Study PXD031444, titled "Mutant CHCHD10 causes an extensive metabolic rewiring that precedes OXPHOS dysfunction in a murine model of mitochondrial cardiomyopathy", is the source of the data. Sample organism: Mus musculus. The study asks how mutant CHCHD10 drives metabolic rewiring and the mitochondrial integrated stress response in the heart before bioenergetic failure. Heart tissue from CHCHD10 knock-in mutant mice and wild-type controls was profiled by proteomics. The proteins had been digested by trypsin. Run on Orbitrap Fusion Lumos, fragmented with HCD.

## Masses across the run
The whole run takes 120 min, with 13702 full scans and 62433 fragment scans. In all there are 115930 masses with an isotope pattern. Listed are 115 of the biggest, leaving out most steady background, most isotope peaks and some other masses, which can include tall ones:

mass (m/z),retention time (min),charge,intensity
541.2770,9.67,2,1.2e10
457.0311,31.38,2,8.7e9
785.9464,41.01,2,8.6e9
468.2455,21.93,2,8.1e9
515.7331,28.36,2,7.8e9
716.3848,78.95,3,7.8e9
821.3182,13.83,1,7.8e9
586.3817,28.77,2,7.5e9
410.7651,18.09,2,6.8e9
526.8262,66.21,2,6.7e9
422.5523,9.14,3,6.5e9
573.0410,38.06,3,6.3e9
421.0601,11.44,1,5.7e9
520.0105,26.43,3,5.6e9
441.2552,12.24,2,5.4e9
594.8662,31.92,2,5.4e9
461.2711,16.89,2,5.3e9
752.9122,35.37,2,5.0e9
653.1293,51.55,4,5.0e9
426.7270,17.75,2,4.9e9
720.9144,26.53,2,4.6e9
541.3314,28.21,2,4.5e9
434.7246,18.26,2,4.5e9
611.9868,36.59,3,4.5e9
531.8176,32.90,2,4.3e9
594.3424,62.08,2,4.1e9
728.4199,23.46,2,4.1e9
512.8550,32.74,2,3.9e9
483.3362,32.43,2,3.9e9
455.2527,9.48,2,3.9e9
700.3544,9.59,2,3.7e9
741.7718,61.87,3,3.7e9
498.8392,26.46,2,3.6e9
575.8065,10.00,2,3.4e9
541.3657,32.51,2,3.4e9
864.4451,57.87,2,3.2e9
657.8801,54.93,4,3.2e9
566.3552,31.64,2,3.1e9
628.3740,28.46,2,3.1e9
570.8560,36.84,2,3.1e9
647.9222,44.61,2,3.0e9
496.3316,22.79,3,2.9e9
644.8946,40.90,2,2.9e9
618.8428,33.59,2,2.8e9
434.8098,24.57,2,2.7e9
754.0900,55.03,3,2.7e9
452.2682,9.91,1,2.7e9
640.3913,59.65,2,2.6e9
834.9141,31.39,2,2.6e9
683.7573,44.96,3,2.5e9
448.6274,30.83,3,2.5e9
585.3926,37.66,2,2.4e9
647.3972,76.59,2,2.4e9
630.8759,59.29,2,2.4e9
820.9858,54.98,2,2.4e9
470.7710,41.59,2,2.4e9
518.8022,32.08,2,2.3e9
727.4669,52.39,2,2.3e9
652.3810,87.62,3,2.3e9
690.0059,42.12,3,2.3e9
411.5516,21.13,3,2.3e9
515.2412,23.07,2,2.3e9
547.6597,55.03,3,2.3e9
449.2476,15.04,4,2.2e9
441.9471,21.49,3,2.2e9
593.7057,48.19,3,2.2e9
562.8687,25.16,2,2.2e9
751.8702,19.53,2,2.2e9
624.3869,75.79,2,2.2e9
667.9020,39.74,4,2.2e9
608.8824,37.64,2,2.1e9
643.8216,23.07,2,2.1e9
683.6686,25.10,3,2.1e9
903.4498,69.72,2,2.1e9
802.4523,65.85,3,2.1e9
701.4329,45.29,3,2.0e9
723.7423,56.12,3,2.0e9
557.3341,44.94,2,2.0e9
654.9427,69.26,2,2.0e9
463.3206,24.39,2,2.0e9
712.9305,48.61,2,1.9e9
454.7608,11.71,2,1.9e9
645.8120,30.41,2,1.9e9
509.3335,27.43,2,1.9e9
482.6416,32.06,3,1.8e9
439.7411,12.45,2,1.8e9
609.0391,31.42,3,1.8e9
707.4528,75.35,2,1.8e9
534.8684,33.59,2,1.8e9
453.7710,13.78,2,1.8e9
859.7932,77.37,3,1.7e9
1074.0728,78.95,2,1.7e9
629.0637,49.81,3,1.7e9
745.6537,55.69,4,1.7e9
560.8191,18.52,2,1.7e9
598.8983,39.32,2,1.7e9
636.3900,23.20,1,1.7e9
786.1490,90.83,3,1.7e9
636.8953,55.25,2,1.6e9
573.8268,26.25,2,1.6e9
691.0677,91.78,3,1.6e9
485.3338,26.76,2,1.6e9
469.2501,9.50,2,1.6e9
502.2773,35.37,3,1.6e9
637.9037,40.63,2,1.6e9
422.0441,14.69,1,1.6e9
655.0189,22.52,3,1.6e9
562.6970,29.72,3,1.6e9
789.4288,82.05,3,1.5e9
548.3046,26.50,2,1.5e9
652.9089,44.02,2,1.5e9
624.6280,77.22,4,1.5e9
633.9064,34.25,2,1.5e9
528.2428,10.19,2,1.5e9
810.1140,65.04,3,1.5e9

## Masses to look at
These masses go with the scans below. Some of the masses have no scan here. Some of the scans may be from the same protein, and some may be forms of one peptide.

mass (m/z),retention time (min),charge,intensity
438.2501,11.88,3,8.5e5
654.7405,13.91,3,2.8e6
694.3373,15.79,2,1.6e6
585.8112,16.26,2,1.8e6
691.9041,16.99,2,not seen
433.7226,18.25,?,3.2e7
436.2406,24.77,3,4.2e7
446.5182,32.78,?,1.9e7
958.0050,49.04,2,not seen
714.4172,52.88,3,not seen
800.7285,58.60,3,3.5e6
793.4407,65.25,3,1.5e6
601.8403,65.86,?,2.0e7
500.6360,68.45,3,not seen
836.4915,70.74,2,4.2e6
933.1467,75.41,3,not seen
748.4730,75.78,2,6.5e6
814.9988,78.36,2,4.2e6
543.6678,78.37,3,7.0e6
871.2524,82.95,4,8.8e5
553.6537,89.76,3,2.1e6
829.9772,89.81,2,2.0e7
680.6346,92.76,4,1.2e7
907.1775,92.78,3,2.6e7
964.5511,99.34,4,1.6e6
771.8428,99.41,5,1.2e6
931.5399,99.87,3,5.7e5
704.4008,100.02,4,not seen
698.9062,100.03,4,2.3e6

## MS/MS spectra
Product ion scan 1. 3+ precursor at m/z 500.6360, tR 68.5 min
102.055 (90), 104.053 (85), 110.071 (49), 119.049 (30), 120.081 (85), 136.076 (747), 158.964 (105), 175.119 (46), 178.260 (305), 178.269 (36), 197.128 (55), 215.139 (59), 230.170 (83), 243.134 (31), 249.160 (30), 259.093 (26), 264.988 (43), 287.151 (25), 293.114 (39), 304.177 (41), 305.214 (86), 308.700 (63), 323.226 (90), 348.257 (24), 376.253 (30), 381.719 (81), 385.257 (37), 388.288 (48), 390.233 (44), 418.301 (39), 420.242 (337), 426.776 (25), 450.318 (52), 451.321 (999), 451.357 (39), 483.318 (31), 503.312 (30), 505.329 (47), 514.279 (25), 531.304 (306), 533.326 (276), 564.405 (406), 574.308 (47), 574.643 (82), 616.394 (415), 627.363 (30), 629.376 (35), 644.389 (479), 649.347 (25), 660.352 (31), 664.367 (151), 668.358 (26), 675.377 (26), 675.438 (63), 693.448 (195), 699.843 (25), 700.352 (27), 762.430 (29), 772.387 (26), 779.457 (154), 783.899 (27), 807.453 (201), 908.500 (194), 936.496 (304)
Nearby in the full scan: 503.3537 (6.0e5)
Fragment matches: 451.321 is y(1), 564.405 is y(2), 693.448 is y(3), 304.177 is b(2), 531.304 is b(4), 644.389 is b(5), 807.453 is b(6), 936.496 is b(7), 675.438 is y(3)-H2O, 420.242 is y(4)-NH3²⁺, 287.151 is b(2)-NH3, 514.279 is b(4)-NH3, 627.363 is b(5)-NH3, 503.312 is a(4), 616.394 is a(5), 779.457 is a(6), 908.500 is a(7), 215.139 is internal EL-CO, 243.134 is internal EL, 293.114 is internal YE, 102.055 is imm(E), 120.081 is imm(F), 136.076 is imm(Y), 305.214 is tag ion
Peptide call: FRLNLYELK(+304.21)
Certainty: very strong
Other possibilities: none close

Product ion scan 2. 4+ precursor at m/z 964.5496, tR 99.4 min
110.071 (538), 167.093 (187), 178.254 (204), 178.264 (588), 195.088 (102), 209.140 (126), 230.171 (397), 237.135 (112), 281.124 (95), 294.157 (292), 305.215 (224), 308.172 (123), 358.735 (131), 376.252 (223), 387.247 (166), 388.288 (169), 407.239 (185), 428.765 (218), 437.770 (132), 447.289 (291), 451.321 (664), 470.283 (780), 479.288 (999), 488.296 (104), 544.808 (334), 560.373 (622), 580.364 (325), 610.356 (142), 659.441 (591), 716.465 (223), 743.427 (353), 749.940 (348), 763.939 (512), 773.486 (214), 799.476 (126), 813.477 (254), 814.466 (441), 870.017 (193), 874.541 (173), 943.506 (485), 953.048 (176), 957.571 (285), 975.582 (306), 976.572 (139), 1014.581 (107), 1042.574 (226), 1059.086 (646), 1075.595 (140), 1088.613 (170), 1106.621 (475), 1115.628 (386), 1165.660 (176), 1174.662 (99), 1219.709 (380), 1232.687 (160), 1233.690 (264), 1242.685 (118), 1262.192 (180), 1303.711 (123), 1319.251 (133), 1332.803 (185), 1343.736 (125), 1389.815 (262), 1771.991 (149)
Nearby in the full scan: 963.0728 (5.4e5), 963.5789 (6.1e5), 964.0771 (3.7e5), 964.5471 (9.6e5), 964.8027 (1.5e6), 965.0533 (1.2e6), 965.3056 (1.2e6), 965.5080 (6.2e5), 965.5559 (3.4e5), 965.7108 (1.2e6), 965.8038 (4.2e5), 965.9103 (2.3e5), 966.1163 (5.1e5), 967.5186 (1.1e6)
Fragment matches: 451.321 is y(1), 580.364 is y(2), 743.427 is y(3), 814.466 is y(4), 943.506 is y(5), 1042.574 is y(6), 1242.685 is y(8), 1343.736 is y(9), 953.048 is y(11)²⁺, 1059.086 is y(13)²⁺, 1115.628 is y(14)²⁺, 1233.690 is y(16)²⁺, 1262.192 is y(17)²⁺, 376.252 is b(1), 447.289 is b(2), 560.373 is b(3), 659.441 is b(4), 716.465 is b(5), 773.486 is b(6), 874.541 is b(7), 975.582 is b(8), 1106.621 is b(9), 1219.709 is b(10), 1389.815 is b(12), 763.939 is b(13)²⁺, 813.477 is b(14)²⁺, 870.017 is b(15)²⁺, 1014.581 is b(24)³⁺, 957.571 is b(8)-H2O, 1088.613 is b(9)-H2O, 167.093 is internal GH-CO, 195.088 is internal GH, 209.140 is internal HV-CO, 237.135 is internal HV, 294.157 is internal GHV, 308.172 is internal IGH, 407.239 is internal IGHV, 110.071 is imm(H), 305.215 is tag ion
Peptide call: (+304.21)-AALVGGTTMIIGHVLPDK(+304.21)ETSLVEAYEK(+304.21)
Certainty: very strong
Other possibilities: none close

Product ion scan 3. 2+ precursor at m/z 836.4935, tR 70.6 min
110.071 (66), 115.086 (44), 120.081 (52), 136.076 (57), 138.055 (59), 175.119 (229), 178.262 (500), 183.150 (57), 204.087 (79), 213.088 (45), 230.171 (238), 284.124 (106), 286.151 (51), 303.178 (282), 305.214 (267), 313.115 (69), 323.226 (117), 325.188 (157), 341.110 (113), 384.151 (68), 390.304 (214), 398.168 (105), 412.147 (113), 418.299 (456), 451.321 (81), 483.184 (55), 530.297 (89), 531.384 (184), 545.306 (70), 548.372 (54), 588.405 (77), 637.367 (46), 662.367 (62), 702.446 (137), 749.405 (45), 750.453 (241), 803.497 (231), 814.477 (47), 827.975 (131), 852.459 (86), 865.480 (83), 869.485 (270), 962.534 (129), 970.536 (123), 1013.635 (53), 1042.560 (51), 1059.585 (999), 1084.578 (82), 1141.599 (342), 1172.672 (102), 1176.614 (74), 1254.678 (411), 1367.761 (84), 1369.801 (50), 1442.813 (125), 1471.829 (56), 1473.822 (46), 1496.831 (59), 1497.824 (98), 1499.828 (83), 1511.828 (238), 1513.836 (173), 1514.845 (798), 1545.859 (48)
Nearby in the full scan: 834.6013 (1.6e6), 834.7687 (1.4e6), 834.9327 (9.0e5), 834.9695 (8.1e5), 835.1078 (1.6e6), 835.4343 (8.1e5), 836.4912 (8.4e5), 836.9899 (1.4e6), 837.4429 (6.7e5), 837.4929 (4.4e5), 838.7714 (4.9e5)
Fragment matches: 175.119 is y(1), 303.178 is y(2), 545.306 is y(4), 869.485 is y(7), 970.536 is y(8), 1084.578 is y(9), 1141.599 is y(10), 1254.678 is y(11), 418.299 is b(1), 531.384 is b(2), 588.405 is b(3), 702.446 is b(4), 803.497 is b(5), 1013.635 is b(7), 1369.801 is b(10), 286.151 is y(2)-NH3, 852.459 is y(7)-NH3, 390.304 is a(1), 827.975 is prec-NH3²⁺, 325.188 is internal PLN, 305.214 is tag ion
Peptide call: (+304.21)-LLGNTPLNLEQR
Certainty: very strong
Other possibilities: none close

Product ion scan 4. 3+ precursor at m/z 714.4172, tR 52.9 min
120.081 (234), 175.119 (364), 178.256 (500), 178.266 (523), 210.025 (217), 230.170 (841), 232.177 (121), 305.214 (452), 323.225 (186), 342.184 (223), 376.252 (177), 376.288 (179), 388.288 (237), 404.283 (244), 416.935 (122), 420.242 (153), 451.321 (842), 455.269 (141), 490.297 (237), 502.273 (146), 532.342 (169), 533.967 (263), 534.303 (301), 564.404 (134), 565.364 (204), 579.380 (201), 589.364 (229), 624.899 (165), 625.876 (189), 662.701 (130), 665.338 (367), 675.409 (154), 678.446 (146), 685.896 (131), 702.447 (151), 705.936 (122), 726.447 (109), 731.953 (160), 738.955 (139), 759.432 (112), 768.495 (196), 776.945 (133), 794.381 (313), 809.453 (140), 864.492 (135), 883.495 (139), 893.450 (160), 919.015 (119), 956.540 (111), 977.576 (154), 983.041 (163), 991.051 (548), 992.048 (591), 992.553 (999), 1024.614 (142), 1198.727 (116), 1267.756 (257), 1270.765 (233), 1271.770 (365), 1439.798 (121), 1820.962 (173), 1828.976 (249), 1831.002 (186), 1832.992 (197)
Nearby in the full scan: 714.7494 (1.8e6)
Fragment matches: 175.119 is y(1), 502.273 is y(4), 665.338 is y(5), 794.381 is y(6), 893.450 is y(7), 1439.798 is y(9), 776.945 is y(10)²⁺, 883.495 is y(12)²⁺, 376.252 is b(1), 490.297 is b(2), 589.364 is b(3), 702.447 is b(4), 624.899 is b(6)²⁺, 738.955 is b(8)²⁺, 305.214 is tag ion
Peptide call: (+304.21)-ANVLNK(+304.21)VEYAQQR
Certainty: very strong
Other possibilities: none close

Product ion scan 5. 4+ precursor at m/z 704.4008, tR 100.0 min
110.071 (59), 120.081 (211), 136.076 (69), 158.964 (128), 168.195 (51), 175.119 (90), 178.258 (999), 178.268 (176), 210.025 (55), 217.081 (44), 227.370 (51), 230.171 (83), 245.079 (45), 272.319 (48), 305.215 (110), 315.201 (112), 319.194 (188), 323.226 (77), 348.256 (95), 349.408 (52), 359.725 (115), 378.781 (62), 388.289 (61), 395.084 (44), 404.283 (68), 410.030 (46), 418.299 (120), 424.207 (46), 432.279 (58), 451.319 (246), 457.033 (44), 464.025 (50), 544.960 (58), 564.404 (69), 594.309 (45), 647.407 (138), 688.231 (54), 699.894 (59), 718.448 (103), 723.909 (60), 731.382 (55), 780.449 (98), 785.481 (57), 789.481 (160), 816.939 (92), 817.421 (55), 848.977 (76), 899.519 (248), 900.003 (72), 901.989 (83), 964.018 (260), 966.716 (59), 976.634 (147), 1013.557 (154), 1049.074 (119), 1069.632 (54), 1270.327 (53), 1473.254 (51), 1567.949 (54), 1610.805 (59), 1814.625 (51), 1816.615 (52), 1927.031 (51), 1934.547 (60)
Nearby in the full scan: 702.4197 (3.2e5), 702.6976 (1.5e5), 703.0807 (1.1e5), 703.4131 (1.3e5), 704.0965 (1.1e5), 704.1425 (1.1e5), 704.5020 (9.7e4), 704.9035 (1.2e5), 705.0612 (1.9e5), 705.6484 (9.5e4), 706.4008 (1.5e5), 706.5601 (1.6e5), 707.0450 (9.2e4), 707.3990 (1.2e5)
Fragment matches: none
Peptide call: no confident match

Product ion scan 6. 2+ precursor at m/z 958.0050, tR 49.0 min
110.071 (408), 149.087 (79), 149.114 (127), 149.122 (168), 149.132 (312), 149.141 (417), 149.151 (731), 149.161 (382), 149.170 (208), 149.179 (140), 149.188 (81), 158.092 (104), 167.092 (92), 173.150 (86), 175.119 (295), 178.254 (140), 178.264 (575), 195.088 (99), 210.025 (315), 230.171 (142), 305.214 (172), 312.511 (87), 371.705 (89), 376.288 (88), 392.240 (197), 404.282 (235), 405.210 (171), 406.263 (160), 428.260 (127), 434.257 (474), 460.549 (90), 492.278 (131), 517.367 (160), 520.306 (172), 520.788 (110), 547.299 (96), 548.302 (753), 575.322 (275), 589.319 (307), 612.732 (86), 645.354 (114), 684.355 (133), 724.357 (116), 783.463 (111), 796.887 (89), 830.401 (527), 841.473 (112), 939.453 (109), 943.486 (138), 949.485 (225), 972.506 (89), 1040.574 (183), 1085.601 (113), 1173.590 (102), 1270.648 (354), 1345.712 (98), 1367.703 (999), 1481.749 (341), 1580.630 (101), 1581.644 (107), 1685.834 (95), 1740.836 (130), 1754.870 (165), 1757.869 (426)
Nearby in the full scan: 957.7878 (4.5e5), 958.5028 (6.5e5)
Fragment matches: 175.119 is y(1), 405.210 is y(3), 830.401 is y(7), 943.486 is y(8), 1173.590 is y(10), 1270.648 is y(11), 1367.703 is y(12), 684.355 is y(12)²⁺, 1481.749 is y(13), 434.257 is b(1), 548.302 is b(2), 645.354 is b(3), 841.473 is b(5), 972.506 is b(6), 1085.601 is b(7), 158.092 is y(1)-NH3, 406.263 is a(1), 520.306 is a(2), 949.485 is prec-NH3²⁺, 305.214 is tag ion
Peptide call: (+304.21)-ENPPVMLPAQETER
Certainty: very strong
Other possibilities: none close

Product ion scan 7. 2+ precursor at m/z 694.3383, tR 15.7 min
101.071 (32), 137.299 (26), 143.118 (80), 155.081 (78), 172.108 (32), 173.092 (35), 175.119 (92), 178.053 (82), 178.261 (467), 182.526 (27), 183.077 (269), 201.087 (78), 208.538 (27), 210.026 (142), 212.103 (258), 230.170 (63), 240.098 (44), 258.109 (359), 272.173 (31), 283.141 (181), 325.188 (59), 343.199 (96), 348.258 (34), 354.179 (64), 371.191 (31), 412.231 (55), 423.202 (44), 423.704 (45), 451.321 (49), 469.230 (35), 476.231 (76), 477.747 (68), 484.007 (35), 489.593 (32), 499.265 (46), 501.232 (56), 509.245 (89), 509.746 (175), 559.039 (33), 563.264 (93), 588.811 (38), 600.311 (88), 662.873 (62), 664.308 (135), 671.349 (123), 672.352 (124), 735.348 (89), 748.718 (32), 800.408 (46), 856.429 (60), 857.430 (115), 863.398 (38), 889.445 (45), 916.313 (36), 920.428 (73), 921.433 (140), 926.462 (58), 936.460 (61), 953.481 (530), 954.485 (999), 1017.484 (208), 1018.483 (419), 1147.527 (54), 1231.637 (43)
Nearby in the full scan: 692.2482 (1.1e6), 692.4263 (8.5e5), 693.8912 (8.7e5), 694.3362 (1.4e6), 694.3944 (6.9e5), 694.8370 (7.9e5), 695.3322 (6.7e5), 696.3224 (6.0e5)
Fragment matches: 175.119 is y(1), 476.231 is y(4), 563.264 is y(5), 664.308 is y(6), 735.348 is y(7), 863.398 is y(8), 920.428 is y(9), 1017.484 is y(10), 509.245 is y(10)²⁺, 201.087 is b(2), 258.109 is b(3), 371.191 is b(4), 412.231 is y(4)-CH4SO, 499.265 is y(5)-CH4SO, 600.311 is y(6)-CH4SO, 671.349 is y(7)-CH4SO, 423.202 is y(8)-H2O²⁺, 856.429 is y(9)-CH4SO, 953.481 is y(10)-CH4SO, 183.077 is b(2)-H2O, 240.098 is b(3)-H2O, 173.092 is a(2), 343.199 is a(4), 283.141 is internal PGQ, 325.188 is internal GLPG, 354.179 is internal PGQA, 101.071 is imm(Q), 423.704 is y(8)-H2O²⁺+i
Peptide call: EAGLPGQATSPM(+15.99)GR
Certainty: strong
Other possibilities: EAGLPGQATSP(+15.99)MGR [very weak]

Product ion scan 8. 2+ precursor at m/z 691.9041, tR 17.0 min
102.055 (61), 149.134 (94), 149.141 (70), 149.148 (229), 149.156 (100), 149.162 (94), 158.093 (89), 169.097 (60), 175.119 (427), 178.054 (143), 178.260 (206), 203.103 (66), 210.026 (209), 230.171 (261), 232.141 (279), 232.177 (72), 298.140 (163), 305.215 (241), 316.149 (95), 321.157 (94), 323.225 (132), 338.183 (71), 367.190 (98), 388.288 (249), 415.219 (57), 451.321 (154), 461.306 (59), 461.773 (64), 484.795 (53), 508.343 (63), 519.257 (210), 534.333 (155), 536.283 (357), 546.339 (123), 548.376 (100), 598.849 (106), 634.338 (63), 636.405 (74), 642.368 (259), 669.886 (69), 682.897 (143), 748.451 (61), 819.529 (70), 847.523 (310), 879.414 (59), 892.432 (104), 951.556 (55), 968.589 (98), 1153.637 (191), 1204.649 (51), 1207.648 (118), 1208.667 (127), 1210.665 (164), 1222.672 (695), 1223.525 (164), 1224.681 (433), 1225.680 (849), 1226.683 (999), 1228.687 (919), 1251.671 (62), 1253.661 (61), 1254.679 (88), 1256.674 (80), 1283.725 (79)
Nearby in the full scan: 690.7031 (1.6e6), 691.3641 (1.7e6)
Fragment matches: 175.119 is y(1), 338.183 is y(2), 536.283 is y(4), 968.589 is y(5), 484.795 is y(5)²⁺, 534.333 is y(6)²⁺, 598.849 is y(7)²⁺, 1283.725 is y(8), 642.368 is y(8)²⁺, 316.149 is b(3), 415.219 is b(4), 847.523 is b(5), 1208.667 is b(8), 158.093 is y(1)-NH3, 321.157 is y(2)-NH3, 519.257 is y(4)-NH3, 951.556 is y(5)-NH3, 169.097 is b(2)-H2O, 298.140 is b(3)-H2O, 819.529 is a(5), 682.897 is prec-H2O²⁺, 748.451 is internal SEVK(+304.21), 102.055 is imm(E), 305.215 is tag ion
Peptide call: VSEVK(+304.21)PTYR
Certainty: very strong
Other possibilities: none close

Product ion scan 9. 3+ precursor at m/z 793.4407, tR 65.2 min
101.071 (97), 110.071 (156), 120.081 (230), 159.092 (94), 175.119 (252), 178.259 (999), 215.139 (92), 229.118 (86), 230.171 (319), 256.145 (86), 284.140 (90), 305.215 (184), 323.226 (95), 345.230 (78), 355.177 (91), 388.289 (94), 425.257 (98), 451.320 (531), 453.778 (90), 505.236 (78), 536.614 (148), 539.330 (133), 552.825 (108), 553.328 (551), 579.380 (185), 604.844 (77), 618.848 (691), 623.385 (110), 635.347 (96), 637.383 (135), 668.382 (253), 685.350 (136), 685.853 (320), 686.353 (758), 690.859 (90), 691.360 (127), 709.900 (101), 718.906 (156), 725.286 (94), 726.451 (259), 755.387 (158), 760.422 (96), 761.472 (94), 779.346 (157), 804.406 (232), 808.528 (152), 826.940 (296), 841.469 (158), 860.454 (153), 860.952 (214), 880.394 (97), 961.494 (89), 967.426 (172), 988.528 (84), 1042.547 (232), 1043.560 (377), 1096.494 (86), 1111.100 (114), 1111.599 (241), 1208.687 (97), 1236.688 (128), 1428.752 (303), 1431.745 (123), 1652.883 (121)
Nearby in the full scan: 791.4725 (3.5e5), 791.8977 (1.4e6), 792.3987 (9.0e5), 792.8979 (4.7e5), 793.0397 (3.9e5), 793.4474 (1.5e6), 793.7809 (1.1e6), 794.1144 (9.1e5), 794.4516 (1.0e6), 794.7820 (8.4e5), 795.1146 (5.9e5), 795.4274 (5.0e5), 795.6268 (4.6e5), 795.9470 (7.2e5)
Fragment matches: 451.320 is y(1), 579.380 is y(2), 726.451 is y(3), 841.469 is y(4), 1043.560 is y(6), 453.778 is b(5)²⁺, 553.328 is b(7)²⁺, 1236.688 is b(8), 618.848 is b(8)²⁺, 668.382 is b(9)²⁺, 718.906 is b(10)²⁺, 1652.883 is b(12), 826.940 is b(12)²⁺, 761.472 is b(4)-NH3, 709.900 is b(10)-H2O²⁺, 760.422 is b(11)-H2O²⁺, 1208.687 is a(8), 101.071 is imm(Q), 120.081 is imm(F), 305.215 is tag ion
Peptide call: (+304.21)-RFGIQAQMVTTDFQK(+304.21)
Certainty: strong
Other possibilities: none close

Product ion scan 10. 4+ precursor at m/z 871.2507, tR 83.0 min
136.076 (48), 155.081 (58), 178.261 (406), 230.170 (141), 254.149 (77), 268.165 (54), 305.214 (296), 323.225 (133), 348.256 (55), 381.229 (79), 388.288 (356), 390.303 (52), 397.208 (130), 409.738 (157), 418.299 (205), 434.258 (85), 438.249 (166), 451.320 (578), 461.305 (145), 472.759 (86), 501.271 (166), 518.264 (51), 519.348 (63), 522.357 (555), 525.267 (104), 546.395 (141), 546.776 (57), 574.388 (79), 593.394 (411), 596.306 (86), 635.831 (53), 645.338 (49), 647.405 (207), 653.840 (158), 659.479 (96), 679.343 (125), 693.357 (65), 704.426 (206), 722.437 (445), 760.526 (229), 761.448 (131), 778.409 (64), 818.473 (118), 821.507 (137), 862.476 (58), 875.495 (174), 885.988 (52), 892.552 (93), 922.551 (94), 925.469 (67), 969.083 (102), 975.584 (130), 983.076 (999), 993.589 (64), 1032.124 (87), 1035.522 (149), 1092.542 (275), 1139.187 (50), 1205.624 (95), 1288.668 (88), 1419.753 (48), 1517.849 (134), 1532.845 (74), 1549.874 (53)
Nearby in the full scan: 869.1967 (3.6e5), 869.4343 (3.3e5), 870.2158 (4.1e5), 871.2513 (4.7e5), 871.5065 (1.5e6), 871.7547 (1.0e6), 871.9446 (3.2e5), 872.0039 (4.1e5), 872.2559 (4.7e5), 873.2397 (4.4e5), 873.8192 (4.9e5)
Fragment matches: 451.320 is y(1), 522.357 is y(2), 593.394 is y(3), 722.437 is y(4), 821.507 is y(5), 922.551 is y(6), 993.589 is y(7), 1517.849 is y(12), 975.584 is y(13)²⁺, 1032.124 is y(14)²⁺, 1139.187 is y(16)²⁺, 418.299 is b(1), 519.348 is b(2), 647.405 is b(4), 704.426 is b(5), 761.448 is b(6), 818.473 is b(7), 875.495 is b(8), 1035.522 is b(9), 1092.542 is b(10), 1205.624 is b(11), 1419.753 is b(13), 1532.845 is b(14), 983.076 is b(15)²⁺, 1288.668 is b(12)-H2O, 390.303 is a(1), 155.081 is internal PG, 268.165 is internal PGL, 397.208 is internal PGLE, 525.267 is internal PGLEQ, 546.395 is internal LK(+304.21), 596.306 is internal PGLEQA, 659.479 is internal LLK(+304.21), 760.526 is internal TLLK(+304.21), 305.214 is tag ion
Peptide call: (+304.21)-LTGAGGGGC(+57.02)GITLLK(+304.21)PGLEQATVEAAK(+304.21)
Certainty: very strong
Other possibilities: none close

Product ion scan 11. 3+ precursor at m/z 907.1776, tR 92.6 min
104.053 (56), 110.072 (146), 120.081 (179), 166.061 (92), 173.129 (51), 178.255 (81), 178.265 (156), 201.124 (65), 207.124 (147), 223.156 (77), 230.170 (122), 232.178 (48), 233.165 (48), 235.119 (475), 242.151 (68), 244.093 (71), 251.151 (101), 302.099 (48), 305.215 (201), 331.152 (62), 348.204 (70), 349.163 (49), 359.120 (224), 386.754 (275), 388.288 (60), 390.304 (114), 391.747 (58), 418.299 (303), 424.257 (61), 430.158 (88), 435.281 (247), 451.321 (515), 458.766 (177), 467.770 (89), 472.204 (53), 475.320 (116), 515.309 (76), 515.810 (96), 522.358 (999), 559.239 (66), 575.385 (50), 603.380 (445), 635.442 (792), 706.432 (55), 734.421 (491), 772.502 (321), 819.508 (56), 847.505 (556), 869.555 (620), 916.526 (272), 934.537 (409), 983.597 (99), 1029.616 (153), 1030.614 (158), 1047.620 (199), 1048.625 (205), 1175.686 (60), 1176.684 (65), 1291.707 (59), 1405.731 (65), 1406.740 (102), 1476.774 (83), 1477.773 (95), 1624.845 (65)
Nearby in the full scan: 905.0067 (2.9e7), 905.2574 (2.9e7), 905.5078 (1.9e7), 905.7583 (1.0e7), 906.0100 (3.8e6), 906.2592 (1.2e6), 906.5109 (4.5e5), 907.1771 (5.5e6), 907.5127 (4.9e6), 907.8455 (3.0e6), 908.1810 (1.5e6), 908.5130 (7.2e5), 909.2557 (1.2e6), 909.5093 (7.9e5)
Fragment matches: 451.321 is y(1), 522.358 is y(2), 635.442 is y(3), 772.502 is y(4), 386.754 is y(4)²⁺, 869.555 is y(5), 435.281 is y(5)²⁺, 983.597 is y(6), 418.299 is b(1), 475.320 is b(2), 603.380 is b(3), 734.421 is b(4), 847.505 is b(5), 934.537 is b(6), 1047.620 is b(7), 1175.686 is b(8), 1405.731 is b(10), 1476.774 is b(11), 916.526 is b(6)-H2O, 1029.616 is b(7)-H2O, 390.304 is a(1), 575.385 is a(3), 819.508 is a(5), 173.129 is internal LS-CO, 201.124 is internal LS, 207.124 is internal PH-CO, 223.156 is internal HL-CO, 235.119 is internal PH, 242.151 is internal IQ, 244.093 is internal QD, 251.151 is internal HL, 302.099 is internal DDA, 348.204 is internal PHL, 349.163 is internal NPH, 359.120 is internal QDD, 430.158 is internal QDDA, 472.204 is internal IQDD, 104.053 is imm(M), 110.072 is imm(H), 120.081 is imm(F), 305.215 is tag ion, 1030.614 is b(7)-H2O+i, 1048.625 is b(7)+i, 1176.684 is b(8)+i, 1406.740 is b(10)+i, 1477.773 is b(11)+i
Peptide call: (+304.21)-LGQMLSIQDDAFINPHLAK(+304.21)
Certainty: very strong
Other possibilities: none close

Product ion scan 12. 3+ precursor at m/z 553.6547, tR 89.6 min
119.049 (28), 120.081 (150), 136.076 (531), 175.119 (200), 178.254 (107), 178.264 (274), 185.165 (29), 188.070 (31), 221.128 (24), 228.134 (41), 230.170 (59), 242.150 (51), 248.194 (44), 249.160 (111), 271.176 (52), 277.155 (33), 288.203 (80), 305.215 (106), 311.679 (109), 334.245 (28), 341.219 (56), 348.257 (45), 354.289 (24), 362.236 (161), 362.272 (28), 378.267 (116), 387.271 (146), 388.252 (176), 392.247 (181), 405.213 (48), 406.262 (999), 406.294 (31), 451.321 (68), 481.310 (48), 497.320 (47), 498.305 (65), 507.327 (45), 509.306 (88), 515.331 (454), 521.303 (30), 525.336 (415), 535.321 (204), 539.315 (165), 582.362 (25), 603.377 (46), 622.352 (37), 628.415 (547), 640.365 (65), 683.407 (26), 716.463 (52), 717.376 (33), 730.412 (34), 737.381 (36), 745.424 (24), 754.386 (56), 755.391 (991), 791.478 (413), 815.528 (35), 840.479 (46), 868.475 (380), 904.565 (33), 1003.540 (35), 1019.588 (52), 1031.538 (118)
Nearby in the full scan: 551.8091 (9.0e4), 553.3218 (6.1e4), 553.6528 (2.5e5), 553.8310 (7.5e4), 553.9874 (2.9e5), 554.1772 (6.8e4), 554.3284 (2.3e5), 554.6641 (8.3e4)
Fragment matches: 175.119 is y(1), 288.203 is y(2), 387.271 is y(3), 515.331 is y(4), 628.415 is y(5), 791.478 is y(6), 904.565 is y(7), 1019.588 is y(8), 392.247 is b(1), 539.315 is b(2), 640.365 is b(3), 755.391 is b(4), 868.475 is b(5), 1031.538 is b(6), 271.176 is y(2)-NH3, 497.320 is y(4)-H2O, 498.305 is y(4)-NH3, 521.303 is b(2)-H2O, 622.352 is b(3)-H2O, 737.381 is b(4)-H2O, 840.479 is a(5), 1003.540 is a(6), 228.134 is internal QV, 242.150 is internal IQ, 249.160 is internal LY-CO, 277.155 is internal LY, 341.219 is internal IQV, 405.213 is internal YIQ, 120.081 is imm(F), 136.076 is imm(Y), 305.215 is tag ion
Peptide call: (+304.21)-SFTDLYIQVIR
Certainty: very strong
Other possibilities: none close

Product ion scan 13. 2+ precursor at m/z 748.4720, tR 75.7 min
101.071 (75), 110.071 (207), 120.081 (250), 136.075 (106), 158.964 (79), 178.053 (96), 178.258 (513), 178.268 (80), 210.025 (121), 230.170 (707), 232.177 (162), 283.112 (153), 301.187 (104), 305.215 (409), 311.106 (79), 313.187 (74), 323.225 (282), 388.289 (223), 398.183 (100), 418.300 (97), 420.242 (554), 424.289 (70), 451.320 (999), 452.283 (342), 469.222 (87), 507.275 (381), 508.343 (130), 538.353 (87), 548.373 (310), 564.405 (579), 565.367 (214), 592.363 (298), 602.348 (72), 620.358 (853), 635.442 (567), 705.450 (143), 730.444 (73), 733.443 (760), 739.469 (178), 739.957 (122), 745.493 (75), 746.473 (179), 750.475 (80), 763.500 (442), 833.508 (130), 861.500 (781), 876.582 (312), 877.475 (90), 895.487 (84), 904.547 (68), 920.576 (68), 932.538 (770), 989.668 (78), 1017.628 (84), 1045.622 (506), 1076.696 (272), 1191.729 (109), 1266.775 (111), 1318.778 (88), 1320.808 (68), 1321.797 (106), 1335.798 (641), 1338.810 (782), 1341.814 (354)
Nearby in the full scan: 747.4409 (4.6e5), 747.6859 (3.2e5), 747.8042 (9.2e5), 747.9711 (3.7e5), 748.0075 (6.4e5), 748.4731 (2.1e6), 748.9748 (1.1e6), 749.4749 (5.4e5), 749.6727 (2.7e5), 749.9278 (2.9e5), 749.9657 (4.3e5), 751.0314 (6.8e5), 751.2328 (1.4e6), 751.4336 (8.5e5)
Fragment matches: 451.320 is y(1), 564.405 is y(2), 635.442 is y(3), 763.500 is y(4), 876.582 is y(5), 989.668 is y(6), 1076.696 is y(7), 420.242 is b(1), 507.275 is b(2), 620.358 is b(3), 733.443 is b(4), 861.500 is b(5), 932.538 is b(6), 1045.622 is b(7), 745.493 is y(4)-H2O, 746.473 is y(4)-NH3, 602.348 is b(3)-H2O, 592.363 is a(3), 705.450 is a(4), 833.508 is a(5), 904.547 is a(6), 1017.628 is a(7), 739.469 is prec-H2O²⁺, 739.957 is prec-NH3²⁺, 313.187 is internal LQA, 101.071 is imm(Q), 305.215 is tag ion
Peptide call: (+304.21)-DSLLQALK(+304.21)
Certainty: very strong
Other possibilities: none close

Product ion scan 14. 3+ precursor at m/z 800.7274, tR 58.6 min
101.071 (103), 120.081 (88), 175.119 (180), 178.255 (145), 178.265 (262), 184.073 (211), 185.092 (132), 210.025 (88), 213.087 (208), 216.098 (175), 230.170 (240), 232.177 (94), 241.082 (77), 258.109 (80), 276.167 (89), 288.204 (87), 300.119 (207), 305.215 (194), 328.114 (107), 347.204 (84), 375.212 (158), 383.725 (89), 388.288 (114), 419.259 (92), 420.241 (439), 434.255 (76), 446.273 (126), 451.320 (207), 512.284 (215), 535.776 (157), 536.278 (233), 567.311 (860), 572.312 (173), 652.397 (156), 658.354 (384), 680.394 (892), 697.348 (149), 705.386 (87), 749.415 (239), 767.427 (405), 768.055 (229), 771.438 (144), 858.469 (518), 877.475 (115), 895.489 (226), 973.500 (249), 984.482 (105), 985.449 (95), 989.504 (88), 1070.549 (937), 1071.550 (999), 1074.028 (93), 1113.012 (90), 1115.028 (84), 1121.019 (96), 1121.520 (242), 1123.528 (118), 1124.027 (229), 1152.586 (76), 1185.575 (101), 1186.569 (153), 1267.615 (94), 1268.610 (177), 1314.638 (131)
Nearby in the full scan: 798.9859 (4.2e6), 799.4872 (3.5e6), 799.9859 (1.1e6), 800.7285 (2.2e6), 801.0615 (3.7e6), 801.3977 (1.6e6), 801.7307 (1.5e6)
Fragment matches: none
Peptide call: not identified

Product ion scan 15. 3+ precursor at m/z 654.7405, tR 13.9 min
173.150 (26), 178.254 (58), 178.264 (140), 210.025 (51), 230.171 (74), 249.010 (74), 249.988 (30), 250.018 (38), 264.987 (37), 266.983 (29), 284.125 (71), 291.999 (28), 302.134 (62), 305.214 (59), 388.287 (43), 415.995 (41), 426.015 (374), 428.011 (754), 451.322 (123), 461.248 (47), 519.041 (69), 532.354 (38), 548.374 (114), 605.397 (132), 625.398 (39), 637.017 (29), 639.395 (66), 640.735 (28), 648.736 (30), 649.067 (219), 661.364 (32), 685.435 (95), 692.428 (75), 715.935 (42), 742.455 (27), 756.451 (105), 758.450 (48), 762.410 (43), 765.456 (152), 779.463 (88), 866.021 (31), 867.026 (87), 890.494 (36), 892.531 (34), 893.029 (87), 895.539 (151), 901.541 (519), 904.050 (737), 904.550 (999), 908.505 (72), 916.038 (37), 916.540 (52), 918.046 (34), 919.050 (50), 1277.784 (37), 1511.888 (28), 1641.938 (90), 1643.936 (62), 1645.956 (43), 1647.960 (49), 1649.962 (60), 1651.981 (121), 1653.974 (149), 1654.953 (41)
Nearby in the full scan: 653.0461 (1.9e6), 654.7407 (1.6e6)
Fragment matches: 451.322 is y(1), 685.435 is y(3), 715.935 is y(7)²⁺, 532.354 is b(2), 758.450 is b(4), 1277.784 is b(6), 639.395 is b(6)²⁺, 1511.888 is b(8), 756.451 is b(8)²⁺, 648.736 is prec-H2O³⁺, 649.067 is prec-NH3³⁺, 305.214 is tag ion
Peptide call: (+304.21)-ARPESK(+304.21)PHK(+304.21)
Certainty: strong
Other possibilities: none close

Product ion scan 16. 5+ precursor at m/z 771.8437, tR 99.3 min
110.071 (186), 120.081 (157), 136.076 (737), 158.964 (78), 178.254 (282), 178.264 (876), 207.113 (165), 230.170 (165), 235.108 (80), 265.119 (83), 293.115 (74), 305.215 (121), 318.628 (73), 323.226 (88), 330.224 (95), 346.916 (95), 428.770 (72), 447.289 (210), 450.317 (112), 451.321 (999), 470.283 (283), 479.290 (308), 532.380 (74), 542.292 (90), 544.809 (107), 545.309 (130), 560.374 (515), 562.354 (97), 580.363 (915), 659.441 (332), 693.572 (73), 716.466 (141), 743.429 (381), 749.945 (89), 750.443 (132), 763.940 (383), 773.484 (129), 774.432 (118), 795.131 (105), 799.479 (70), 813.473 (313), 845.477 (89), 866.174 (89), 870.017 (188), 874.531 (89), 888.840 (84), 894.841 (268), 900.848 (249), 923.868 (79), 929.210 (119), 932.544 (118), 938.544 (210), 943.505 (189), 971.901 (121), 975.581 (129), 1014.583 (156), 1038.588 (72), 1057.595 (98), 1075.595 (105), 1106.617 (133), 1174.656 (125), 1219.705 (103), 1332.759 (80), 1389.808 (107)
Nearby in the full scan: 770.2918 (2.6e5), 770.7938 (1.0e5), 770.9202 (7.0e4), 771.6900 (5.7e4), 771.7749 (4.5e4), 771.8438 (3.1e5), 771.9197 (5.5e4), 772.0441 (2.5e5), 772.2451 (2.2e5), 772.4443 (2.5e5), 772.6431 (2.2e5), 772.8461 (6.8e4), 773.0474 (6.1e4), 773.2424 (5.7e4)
The same neutral mass as scan 2, in a different charge state and at about the same time. Shared peaks include scan 2's b(13)²⁺, b(14)²⁺, b(15)²⁺, b(24)³⁺, y(1), y(2), y(3) and y(5).
Fragment matches: 451.321 is y(1), 580.363 is y(2), 743.429 is y(3), 943.505 is y(5), 447.289 is b(2), 560.374 is b(3), 659.441 is b(4), 716.466 is b(5), 773.484 is b(6), 874.531 is b(7), 975.581 is b(8), 1106.617 is b(9), 1219.705 is b(10), 1389.808 is b(12), 763.940 is b(13)²⁺, 813.473 is b(14)²⁺, 870.017 is b(15)²⁺, 900.848 is b(21)³⁺, 938.544 is b(22)³⁺, 1014.583 is b(24)³⁺, 562.354 is y(2)-H2O, 532.380 is a(3), 207.113 is internal AY-CO, 235.108 is internal AY, 265.119 is internal YE-CO, 293.115 is internal YE, 774.432 is internal PDK(+304.21)E, 110.071 is imm(H), 136.076 is imm(Y), 305.215 is tag ion
Peptide call: (+304.21)-AALVGGTTMIIGHVLPDK(+304.21)ETSLVEAYEK(+304.21)
Certainty: very strong
Other possibilities: none close

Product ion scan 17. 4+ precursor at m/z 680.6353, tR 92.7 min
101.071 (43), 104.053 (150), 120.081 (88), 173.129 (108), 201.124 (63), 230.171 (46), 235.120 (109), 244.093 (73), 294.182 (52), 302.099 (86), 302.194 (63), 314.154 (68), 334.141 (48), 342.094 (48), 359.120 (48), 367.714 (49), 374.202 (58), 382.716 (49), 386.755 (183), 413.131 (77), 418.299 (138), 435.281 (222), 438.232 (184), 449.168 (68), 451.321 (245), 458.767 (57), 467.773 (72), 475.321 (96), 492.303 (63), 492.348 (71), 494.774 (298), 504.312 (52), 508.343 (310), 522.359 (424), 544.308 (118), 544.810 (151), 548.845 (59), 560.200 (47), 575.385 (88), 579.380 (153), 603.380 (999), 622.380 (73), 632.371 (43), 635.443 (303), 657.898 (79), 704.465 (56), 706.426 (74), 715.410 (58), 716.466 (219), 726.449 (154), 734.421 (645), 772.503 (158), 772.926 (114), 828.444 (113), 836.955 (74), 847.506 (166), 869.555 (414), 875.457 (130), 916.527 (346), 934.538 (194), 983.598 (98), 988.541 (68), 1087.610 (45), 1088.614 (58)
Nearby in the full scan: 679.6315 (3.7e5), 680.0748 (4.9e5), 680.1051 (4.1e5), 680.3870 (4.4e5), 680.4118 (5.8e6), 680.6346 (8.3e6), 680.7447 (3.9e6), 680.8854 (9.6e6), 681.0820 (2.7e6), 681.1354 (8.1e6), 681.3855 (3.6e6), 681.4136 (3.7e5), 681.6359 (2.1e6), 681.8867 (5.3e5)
The same neutral mass as scan 11, at another charge and at about the same time. Recurring here: that scan's y(1), y(2), y(3), y(4), y(4)²⁺, y(5), y(5)²⁺ and y(6).
Fragment matches: 451.321 is y(1), 522.359 is y(2), 635.443 is y(3), 772.503 is y(4), 386.755 is y(4)²⁺, 869.555 is y(5), 435.281 is y(5)²⁺, 983.598 is y(6), 492.303 is y(6)²⁺, 548.845 is y(7)²⁺, 622.380 is y(8)²⁺, 657.898 is y(9)²⁺, 715.410 is y(10)²⁺, 772.926 is y(11)²⁺, 836.955 is y(12)²⁺, 418.299 is b(1), 475.321 is b(2), 603.380 is b(3), 734.421 is b(4), 847.506 is b(5), 934.538 is b(6), 828.444 is y(12)-NH3²⁺, 916.527 is b(6)-H2O, 575.385 is a(3), 706.426 is a(4), 173.129 is internal LS-CO, 201.124 is internal LS, 235.120 is internal PH, 244.093 is internal QD, 302.099 is internal DDA, 334.141 is internal DAF, 359.120 is internal QDD, 449.168 is internal DDAF, 101.071 is imm(Q), 104.053 is imm(M), 120.081 is imm(F)
Peptide call: (+304.21)-LGQMLSIQDDAFINPHLAK(+304.21)
Certainty: very strong
Other possibilities: none close

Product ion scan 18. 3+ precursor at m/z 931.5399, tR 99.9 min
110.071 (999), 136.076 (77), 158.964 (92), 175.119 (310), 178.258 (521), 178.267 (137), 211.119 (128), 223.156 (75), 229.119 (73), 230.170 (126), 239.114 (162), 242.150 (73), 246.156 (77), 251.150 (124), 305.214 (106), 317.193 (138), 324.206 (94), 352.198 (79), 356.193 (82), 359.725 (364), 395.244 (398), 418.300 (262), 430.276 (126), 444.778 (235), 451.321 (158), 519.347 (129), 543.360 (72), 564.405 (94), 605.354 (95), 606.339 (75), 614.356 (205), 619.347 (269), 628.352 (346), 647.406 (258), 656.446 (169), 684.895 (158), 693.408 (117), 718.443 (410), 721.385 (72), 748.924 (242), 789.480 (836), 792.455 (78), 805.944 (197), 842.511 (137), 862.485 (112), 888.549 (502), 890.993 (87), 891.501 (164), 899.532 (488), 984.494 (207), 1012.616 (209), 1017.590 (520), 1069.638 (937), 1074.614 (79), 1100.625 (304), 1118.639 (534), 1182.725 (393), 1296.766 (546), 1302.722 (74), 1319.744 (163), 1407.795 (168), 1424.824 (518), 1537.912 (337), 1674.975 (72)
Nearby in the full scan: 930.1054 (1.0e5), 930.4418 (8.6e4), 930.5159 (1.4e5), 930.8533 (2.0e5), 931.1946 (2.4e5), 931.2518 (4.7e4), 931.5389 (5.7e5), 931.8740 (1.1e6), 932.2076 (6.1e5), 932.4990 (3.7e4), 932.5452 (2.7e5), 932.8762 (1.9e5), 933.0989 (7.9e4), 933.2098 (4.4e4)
Fragment matches: 175.119 is y(1), 246.156 is y(2), 317.193 is y(3), 430.276 is y(4), 543.360 is y(5), 656.446 is y(6), 842.511 is y(8), 899.532 is y(9), 1012.616 is y(10), 1069.638 is y(11), 1182.725 is y(12), 1296.766 is y(13), 1424.824 is y(14), 1537.912 is y(15), 1674.975 is y(16), 418.300 is b(1), 519.347 is b(2), 647.406 is b(3), 718.443 is b(4), 789.480 is b(5), 888.549 is b(6), 1017.590 is b(7), 1118.639 is b(8), 628.352 is b(9)²⁺, 684.895 is b(10)²⁺, 748.924 is b(11)²⁺, 805.944 is b(12)²⁺, 862.485 is b(13)²⁺, 890.993 is b(14)²⁺, 1407.795 is y(14)-NH3, 1100.625 is b(8)-H2O, 619.347 is b(9)-H2O²⁺, 211.119 is internal TH-CO, 223.156 is internal HL-CO, 229.119 is internal VE, 239.114 is internal TH, 242.150 is internal LQ, 251.150 is internal HL, 352.198 is internal THL, 356.193 is internal LQN, 110.071 is imm(H), 305.214 is tag ion, 891.501 is b(14)²⁺+i
Peptide call: (+304.21)-LTQAAVETHLQNLGLGGELLLAAR
Certainty: very strong
Other possibilities: none close

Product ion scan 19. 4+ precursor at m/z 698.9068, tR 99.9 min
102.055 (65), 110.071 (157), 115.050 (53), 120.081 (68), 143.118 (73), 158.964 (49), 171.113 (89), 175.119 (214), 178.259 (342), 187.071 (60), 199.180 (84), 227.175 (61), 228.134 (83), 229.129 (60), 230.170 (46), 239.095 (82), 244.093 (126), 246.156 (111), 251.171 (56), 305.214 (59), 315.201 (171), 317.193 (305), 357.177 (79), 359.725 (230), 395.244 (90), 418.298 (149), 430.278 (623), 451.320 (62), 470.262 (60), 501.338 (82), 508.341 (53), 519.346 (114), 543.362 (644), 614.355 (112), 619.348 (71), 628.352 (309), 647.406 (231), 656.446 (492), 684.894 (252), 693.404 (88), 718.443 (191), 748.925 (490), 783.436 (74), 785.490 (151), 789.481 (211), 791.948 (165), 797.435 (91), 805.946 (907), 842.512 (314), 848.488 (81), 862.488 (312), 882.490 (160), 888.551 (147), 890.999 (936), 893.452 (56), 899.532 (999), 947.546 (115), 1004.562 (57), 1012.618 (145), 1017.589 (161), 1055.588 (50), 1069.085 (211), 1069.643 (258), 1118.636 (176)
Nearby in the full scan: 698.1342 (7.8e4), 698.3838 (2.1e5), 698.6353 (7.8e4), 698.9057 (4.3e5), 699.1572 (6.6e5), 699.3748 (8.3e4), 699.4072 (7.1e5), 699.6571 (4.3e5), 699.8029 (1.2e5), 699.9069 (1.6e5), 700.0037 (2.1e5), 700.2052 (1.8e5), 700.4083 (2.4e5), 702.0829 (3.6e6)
The same neutral mass as scan 18, in a different charge state and at about the same time. Shared peaks include that scan's y(3), y(4), y(5), y(6), y(8), y(9), y(10) and y(11).
Fragment matches: 175.119 is y(1), 246.156 is y(2), 317.193 is y(3), 430.278 is y(4), 543.362 is y(5), 656.446 is y(6), 785.490 is y(7), 842.512 is y(8), 899.532 is y(9), 1012.618 is y(10), 1069.643 is y(11), 418.298 is b(1), 519.346 is b(2), 647.406 is b(3), 718.443 is b(4), 789.481 is b(5), 888.551 is b(6), 1017.589 is b(7), 1118.636 is b(8), 628.352 is b(9)²⁺, 684.894 is b(10)²⁺, 748.925 is b(11)²⁺, 805.946 is b(12)²⁺, 862.488 is b(13)²⁺, 890.999 is b(14)²⁺, 947.546 is b(15)²⁺, 1004.562 is b(17)²⁺, 1069.085 is b(18)²⁺, 229.129 is y(2)-NH3, 501.338 is b(2)-H2O, 619.348 is b(9)-H2O²⁺, 797.435 is b(12)-NH3²⁺, 115.050 is internal GG, 143.118 is internal AV-CO, 171.113 is internal AV, 187.071 is internal GE, 199.180 is internal LL-CO, 227.175 is internal LL, 228.134 is internal NL, 244.093 is internal GGE, 357.177 is internal LGGE, 102.055 is imm(E), 110.071 is imm(H), 305.214 is tag ion
Peptide call: (+304.21)-LTQAAVETHLQNLGLGGELLLAAR
Certainty: very strong
Other possibilities: none close

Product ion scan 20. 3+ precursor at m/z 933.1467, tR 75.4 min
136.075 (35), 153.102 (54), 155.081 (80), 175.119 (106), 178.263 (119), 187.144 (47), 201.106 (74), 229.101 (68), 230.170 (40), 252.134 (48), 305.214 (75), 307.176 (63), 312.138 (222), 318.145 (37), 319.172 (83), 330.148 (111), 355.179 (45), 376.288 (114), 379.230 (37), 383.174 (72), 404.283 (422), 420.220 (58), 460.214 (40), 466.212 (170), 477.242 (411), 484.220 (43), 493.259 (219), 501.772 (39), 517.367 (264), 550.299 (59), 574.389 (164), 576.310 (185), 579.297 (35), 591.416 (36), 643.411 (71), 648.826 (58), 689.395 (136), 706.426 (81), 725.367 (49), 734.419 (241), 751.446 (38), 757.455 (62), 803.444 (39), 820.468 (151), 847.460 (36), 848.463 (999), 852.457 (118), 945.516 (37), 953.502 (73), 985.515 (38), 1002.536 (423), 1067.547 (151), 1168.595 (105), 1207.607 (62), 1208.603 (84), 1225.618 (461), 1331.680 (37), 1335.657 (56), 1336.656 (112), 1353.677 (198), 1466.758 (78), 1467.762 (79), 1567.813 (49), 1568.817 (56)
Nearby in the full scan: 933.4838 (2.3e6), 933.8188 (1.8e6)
Fragment matches: 175.119 is y(1), 319.172 is y(3), 420.220 is y(4), 477.242 is y(5), 576.310 is y(6), 689.395 is y(7), 852.457 is y(8), 953.502 is y(9), 1067.547 is y(10), 1168.595 is y(11), 1225.618 is y(12), 1353.677 is y(13), 1466.758 is y(14), 1567.813 is y(15), 404.283 is b(1), 517.367 is b(2), 574.389 is b(3), 734.419 is b(4), 848.463 is b(5), 945.516 is b(6), 1002.536 is b(7), 1331.680 is b(10), 460.214 is y(5)-NH3, 1207.607 is y(12)-H2O, 1335.657 is y(13)-H2O, 1336.656 is y(13)-NH3, 725.367 is y(14)-NH3²⁺, 985.515 is b(7)-NH3, 376.288 is a(1), 706.426 is a(4), 820.468 is a(5), 155.081 is internal PG, 201.106 is internal PM-CO, 229.101 is internal PM, 252.134 is internal PGP, 312.138 is internal PMT-H2O, 330.148 is internal PMT, 383.174 is internal PGPM, 484.220 is internal PGPMT, 136.075 is imm(Y), 305.214 is tag ion, 1208.603 is y(12)-H2O+i, 1467.762 is y(14)+i, 1568.817 is y(15)+i
Peptide call: (+304.21)-VLGC(+57.02)NPGPMTLQGTNTYLVGTGSR
Certainty: very strong
Other possibilities: none close

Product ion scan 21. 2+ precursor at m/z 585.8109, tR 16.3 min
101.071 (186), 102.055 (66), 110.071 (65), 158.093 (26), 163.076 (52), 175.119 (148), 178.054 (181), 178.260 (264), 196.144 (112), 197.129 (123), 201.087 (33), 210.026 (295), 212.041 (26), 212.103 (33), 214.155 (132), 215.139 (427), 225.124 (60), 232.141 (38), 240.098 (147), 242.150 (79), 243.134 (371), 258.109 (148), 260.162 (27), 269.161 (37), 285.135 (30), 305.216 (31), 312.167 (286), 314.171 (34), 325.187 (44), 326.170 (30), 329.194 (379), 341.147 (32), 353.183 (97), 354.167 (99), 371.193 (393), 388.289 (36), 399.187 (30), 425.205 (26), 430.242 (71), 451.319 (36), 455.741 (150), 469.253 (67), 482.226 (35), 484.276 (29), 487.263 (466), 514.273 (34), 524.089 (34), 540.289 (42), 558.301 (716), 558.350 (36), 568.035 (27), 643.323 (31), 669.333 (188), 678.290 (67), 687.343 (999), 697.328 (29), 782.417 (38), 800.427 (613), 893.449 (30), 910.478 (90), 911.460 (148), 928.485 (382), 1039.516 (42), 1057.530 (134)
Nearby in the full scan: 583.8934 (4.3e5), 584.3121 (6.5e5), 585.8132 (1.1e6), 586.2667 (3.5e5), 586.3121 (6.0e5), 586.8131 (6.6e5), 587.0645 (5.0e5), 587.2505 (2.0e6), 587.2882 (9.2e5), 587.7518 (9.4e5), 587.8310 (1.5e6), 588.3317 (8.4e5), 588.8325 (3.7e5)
Fragment matches: none
Peptide call: none found

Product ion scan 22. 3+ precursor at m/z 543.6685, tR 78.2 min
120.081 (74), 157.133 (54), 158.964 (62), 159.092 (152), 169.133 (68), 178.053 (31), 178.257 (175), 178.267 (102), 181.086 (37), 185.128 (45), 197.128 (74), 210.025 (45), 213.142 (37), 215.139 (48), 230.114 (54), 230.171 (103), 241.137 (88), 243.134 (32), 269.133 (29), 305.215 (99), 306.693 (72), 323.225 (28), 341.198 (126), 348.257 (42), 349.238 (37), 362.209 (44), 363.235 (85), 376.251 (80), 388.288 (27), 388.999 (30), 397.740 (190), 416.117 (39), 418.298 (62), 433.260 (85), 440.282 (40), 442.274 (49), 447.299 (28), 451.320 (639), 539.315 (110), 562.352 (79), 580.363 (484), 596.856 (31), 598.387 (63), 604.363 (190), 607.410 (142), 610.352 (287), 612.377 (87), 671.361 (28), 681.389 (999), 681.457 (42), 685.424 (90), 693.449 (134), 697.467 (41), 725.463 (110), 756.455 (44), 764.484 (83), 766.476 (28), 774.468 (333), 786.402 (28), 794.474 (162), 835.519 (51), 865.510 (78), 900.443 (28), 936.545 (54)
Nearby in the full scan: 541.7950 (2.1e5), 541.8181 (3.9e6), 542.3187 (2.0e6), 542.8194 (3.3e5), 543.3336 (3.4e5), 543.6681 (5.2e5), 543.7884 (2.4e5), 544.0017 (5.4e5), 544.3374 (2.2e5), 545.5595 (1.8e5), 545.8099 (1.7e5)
Fragment matches: 451.320 is y(1), 580.363 is y(2), 693.449 is y(3), 764.484 is y(4), 835.519 is y(5), 376.251 is b(1), 539.315 is b(2), 610.352 is b(3), 681.389 is b(4), 794.474 is b(5), 865.510 is b(6), 936.545 is b(7), 562.352 is y(2)-H2O, 348.257 is a(1), 766.476 is a(5), 157.133 is internal AL-CO, 185.128 is internal AL, 215.139 is internal LE-CO, 243.134 is internal LE, 305.215 is tag ion
Peptide call: (+304.21)-AYAALAALEK(+304.21)
Certainty: very strong
Other possibilities: none close

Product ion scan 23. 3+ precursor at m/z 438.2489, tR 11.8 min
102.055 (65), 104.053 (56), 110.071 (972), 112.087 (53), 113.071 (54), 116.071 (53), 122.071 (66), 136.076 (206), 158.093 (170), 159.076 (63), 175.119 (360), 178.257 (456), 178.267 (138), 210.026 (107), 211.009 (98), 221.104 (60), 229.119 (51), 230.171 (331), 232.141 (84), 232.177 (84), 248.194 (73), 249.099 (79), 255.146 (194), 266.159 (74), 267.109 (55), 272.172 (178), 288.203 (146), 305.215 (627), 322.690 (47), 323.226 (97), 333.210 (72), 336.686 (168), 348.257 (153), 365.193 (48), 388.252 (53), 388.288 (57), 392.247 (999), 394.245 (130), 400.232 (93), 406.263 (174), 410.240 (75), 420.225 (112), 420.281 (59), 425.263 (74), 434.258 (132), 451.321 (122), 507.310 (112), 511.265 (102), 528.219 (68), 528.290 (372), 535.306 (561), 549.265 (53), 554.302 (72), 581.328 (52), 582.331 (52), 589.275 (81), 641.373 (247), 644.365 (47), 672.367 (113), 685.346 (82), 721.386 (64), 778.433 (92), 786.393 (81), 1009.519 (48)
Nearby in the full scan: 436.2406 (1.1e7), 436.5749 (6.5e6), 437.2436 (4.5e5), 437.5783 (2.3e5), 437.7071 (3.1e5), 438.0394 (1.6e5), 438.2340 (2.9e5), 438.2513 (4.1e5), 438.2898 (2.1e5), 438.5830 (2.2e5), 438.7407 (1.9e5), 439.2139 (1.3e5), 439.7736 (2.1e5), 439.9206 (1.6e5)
Fragment matches: 175.119 is y(1), 272.172 is y(2), 400.232 is y(3), 528.290 is y(4), 641.373 is y(5), 778.433 is y(6), 406.263 is b(1), 535.306 is b(2), 672.367 is b(3), 336.686 is b(3)²⁺, 158.093 is y(1)-NH3, 255.146 is y(2)-NH3, 511.265 is y(4)-NH3, 507.310 is a(2), 644.365 is a(3), 110.071 is imm(H), 112.087 is imm(R-NH3), 305.215 is tag ion
Peptide call: (+304.21)-TQ(+0.98)HIQQPR
Certainty: very strong
Other possibilities: none close

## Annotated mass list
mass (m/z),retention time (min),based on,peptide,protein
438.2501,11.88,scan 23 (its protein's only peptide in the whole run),(+304.21)-TQ(+0.98)HIQQPR,Dap (rests on one peptide)
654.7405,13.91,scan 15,(+304.21)-ARPESK(+304.21)PHK(+304.21),Coq8a
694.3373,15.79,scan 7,EAGLPGQATSPM(+15.99)GR (site uncertain),Coq8a
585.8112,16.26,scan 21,unknown,-
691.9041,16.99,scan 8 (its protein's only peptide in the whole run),VSEVK(+304.21)PTYR,Pura (rests on one peptide)
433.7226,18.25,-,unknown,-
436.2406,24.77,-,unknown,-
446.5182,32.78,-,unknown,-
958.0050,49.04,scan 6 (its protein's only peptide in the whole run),(+304.21)-ENPPVMLPAQETER,Ric8a (rests on one peptide)
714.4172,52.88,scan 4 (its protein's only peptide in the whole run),(+304.21)-ANVLNK(+304.21)VEYAQQR,Tmem9b (rests on one peptide)
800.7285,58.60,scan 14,unknown,-
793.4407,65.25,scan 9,(+304.21)-RFGIQAQMVTTDFQK(+304.21),Psmb3
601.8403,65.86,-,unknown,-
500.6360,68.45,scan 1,FRLNLYELK(+304.21),Psmb3
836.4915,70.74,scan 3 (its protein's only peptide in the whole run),(+304.21)-LLGNTPLNLEQR,Adgre5 (rests on one peptide)
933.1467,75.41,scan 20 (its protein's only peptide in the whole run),(+304.21)-VLGC(+57.02)NPGPMTLQGTNTYLVGTGSR,Lactb2 (rests on one peptide)
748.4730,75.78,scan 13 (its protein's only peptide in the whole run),(+304.21)-DSLLQALK(+304.21),Pycard (or a close relative) (rests on one peptide)
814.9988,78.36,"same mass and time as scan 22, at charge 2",(+304.21)-AYAALAALEK(+304.21),Ilf3
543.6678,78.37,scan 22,(+304.21)-AYAALAALEK(+304.21),Ilf3
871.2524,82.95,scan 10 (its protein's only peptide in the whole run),(+304.21)-LTGAGGGGC(+57.02)GITLLK(+304.21)PGLEQATVEAAK(+304.21),Mvk (rests on one peptide)
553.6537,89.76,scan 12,(+304.21)-SFTDLYIQVIR,Coq8a
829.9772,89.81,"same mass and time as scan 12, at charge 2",(+304.21)-SFTDLYIQVIR,Coq8a
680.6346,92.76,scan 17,(+304.21)-LGQMLSIQDDAFINPHLAK(+304.21),Coq8a
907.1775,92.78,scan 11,(+304.21)-LGQMLSIQDDAFINPHLAK(+304.21),Coq8a
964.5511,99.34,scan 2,(+304.21)-AALVGGTTMIIGHVLPDK(+304.21)ETSLVEAYEK(+304.21),Dpysl5
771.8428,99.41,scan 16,(+304.21)-AALVGGTTMIIGHVLPDK(+304.21)ETSLVEAYEK(+304.21),Dpysl5
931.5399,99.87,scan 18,(+304.21)-LTQAAVETHLQNLGLGGELLLAAR,Coq8a
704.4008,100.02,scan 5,unknown,-
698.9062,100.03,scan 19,(+304.21)-LTQAAVETHLQNLGLGGELLLAAR,Coq8a

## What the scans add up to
- Scans 1 and 9: 2 peptides of Proteasome subunit beta type-3 (Psmb3, Q9R1P1). These scans cover residues 27-41 and 69-77 of its 205 residues.
- Scans 7, 11, 12, 15, 17, 18 and 19: 5 peptides of Atypical kinase COQ8A, mitochondrial (Coq8a, Q60936). These scans cover residues 18-41, 124-137, 183-191, 274-292 and 514-524 of its 645 residues.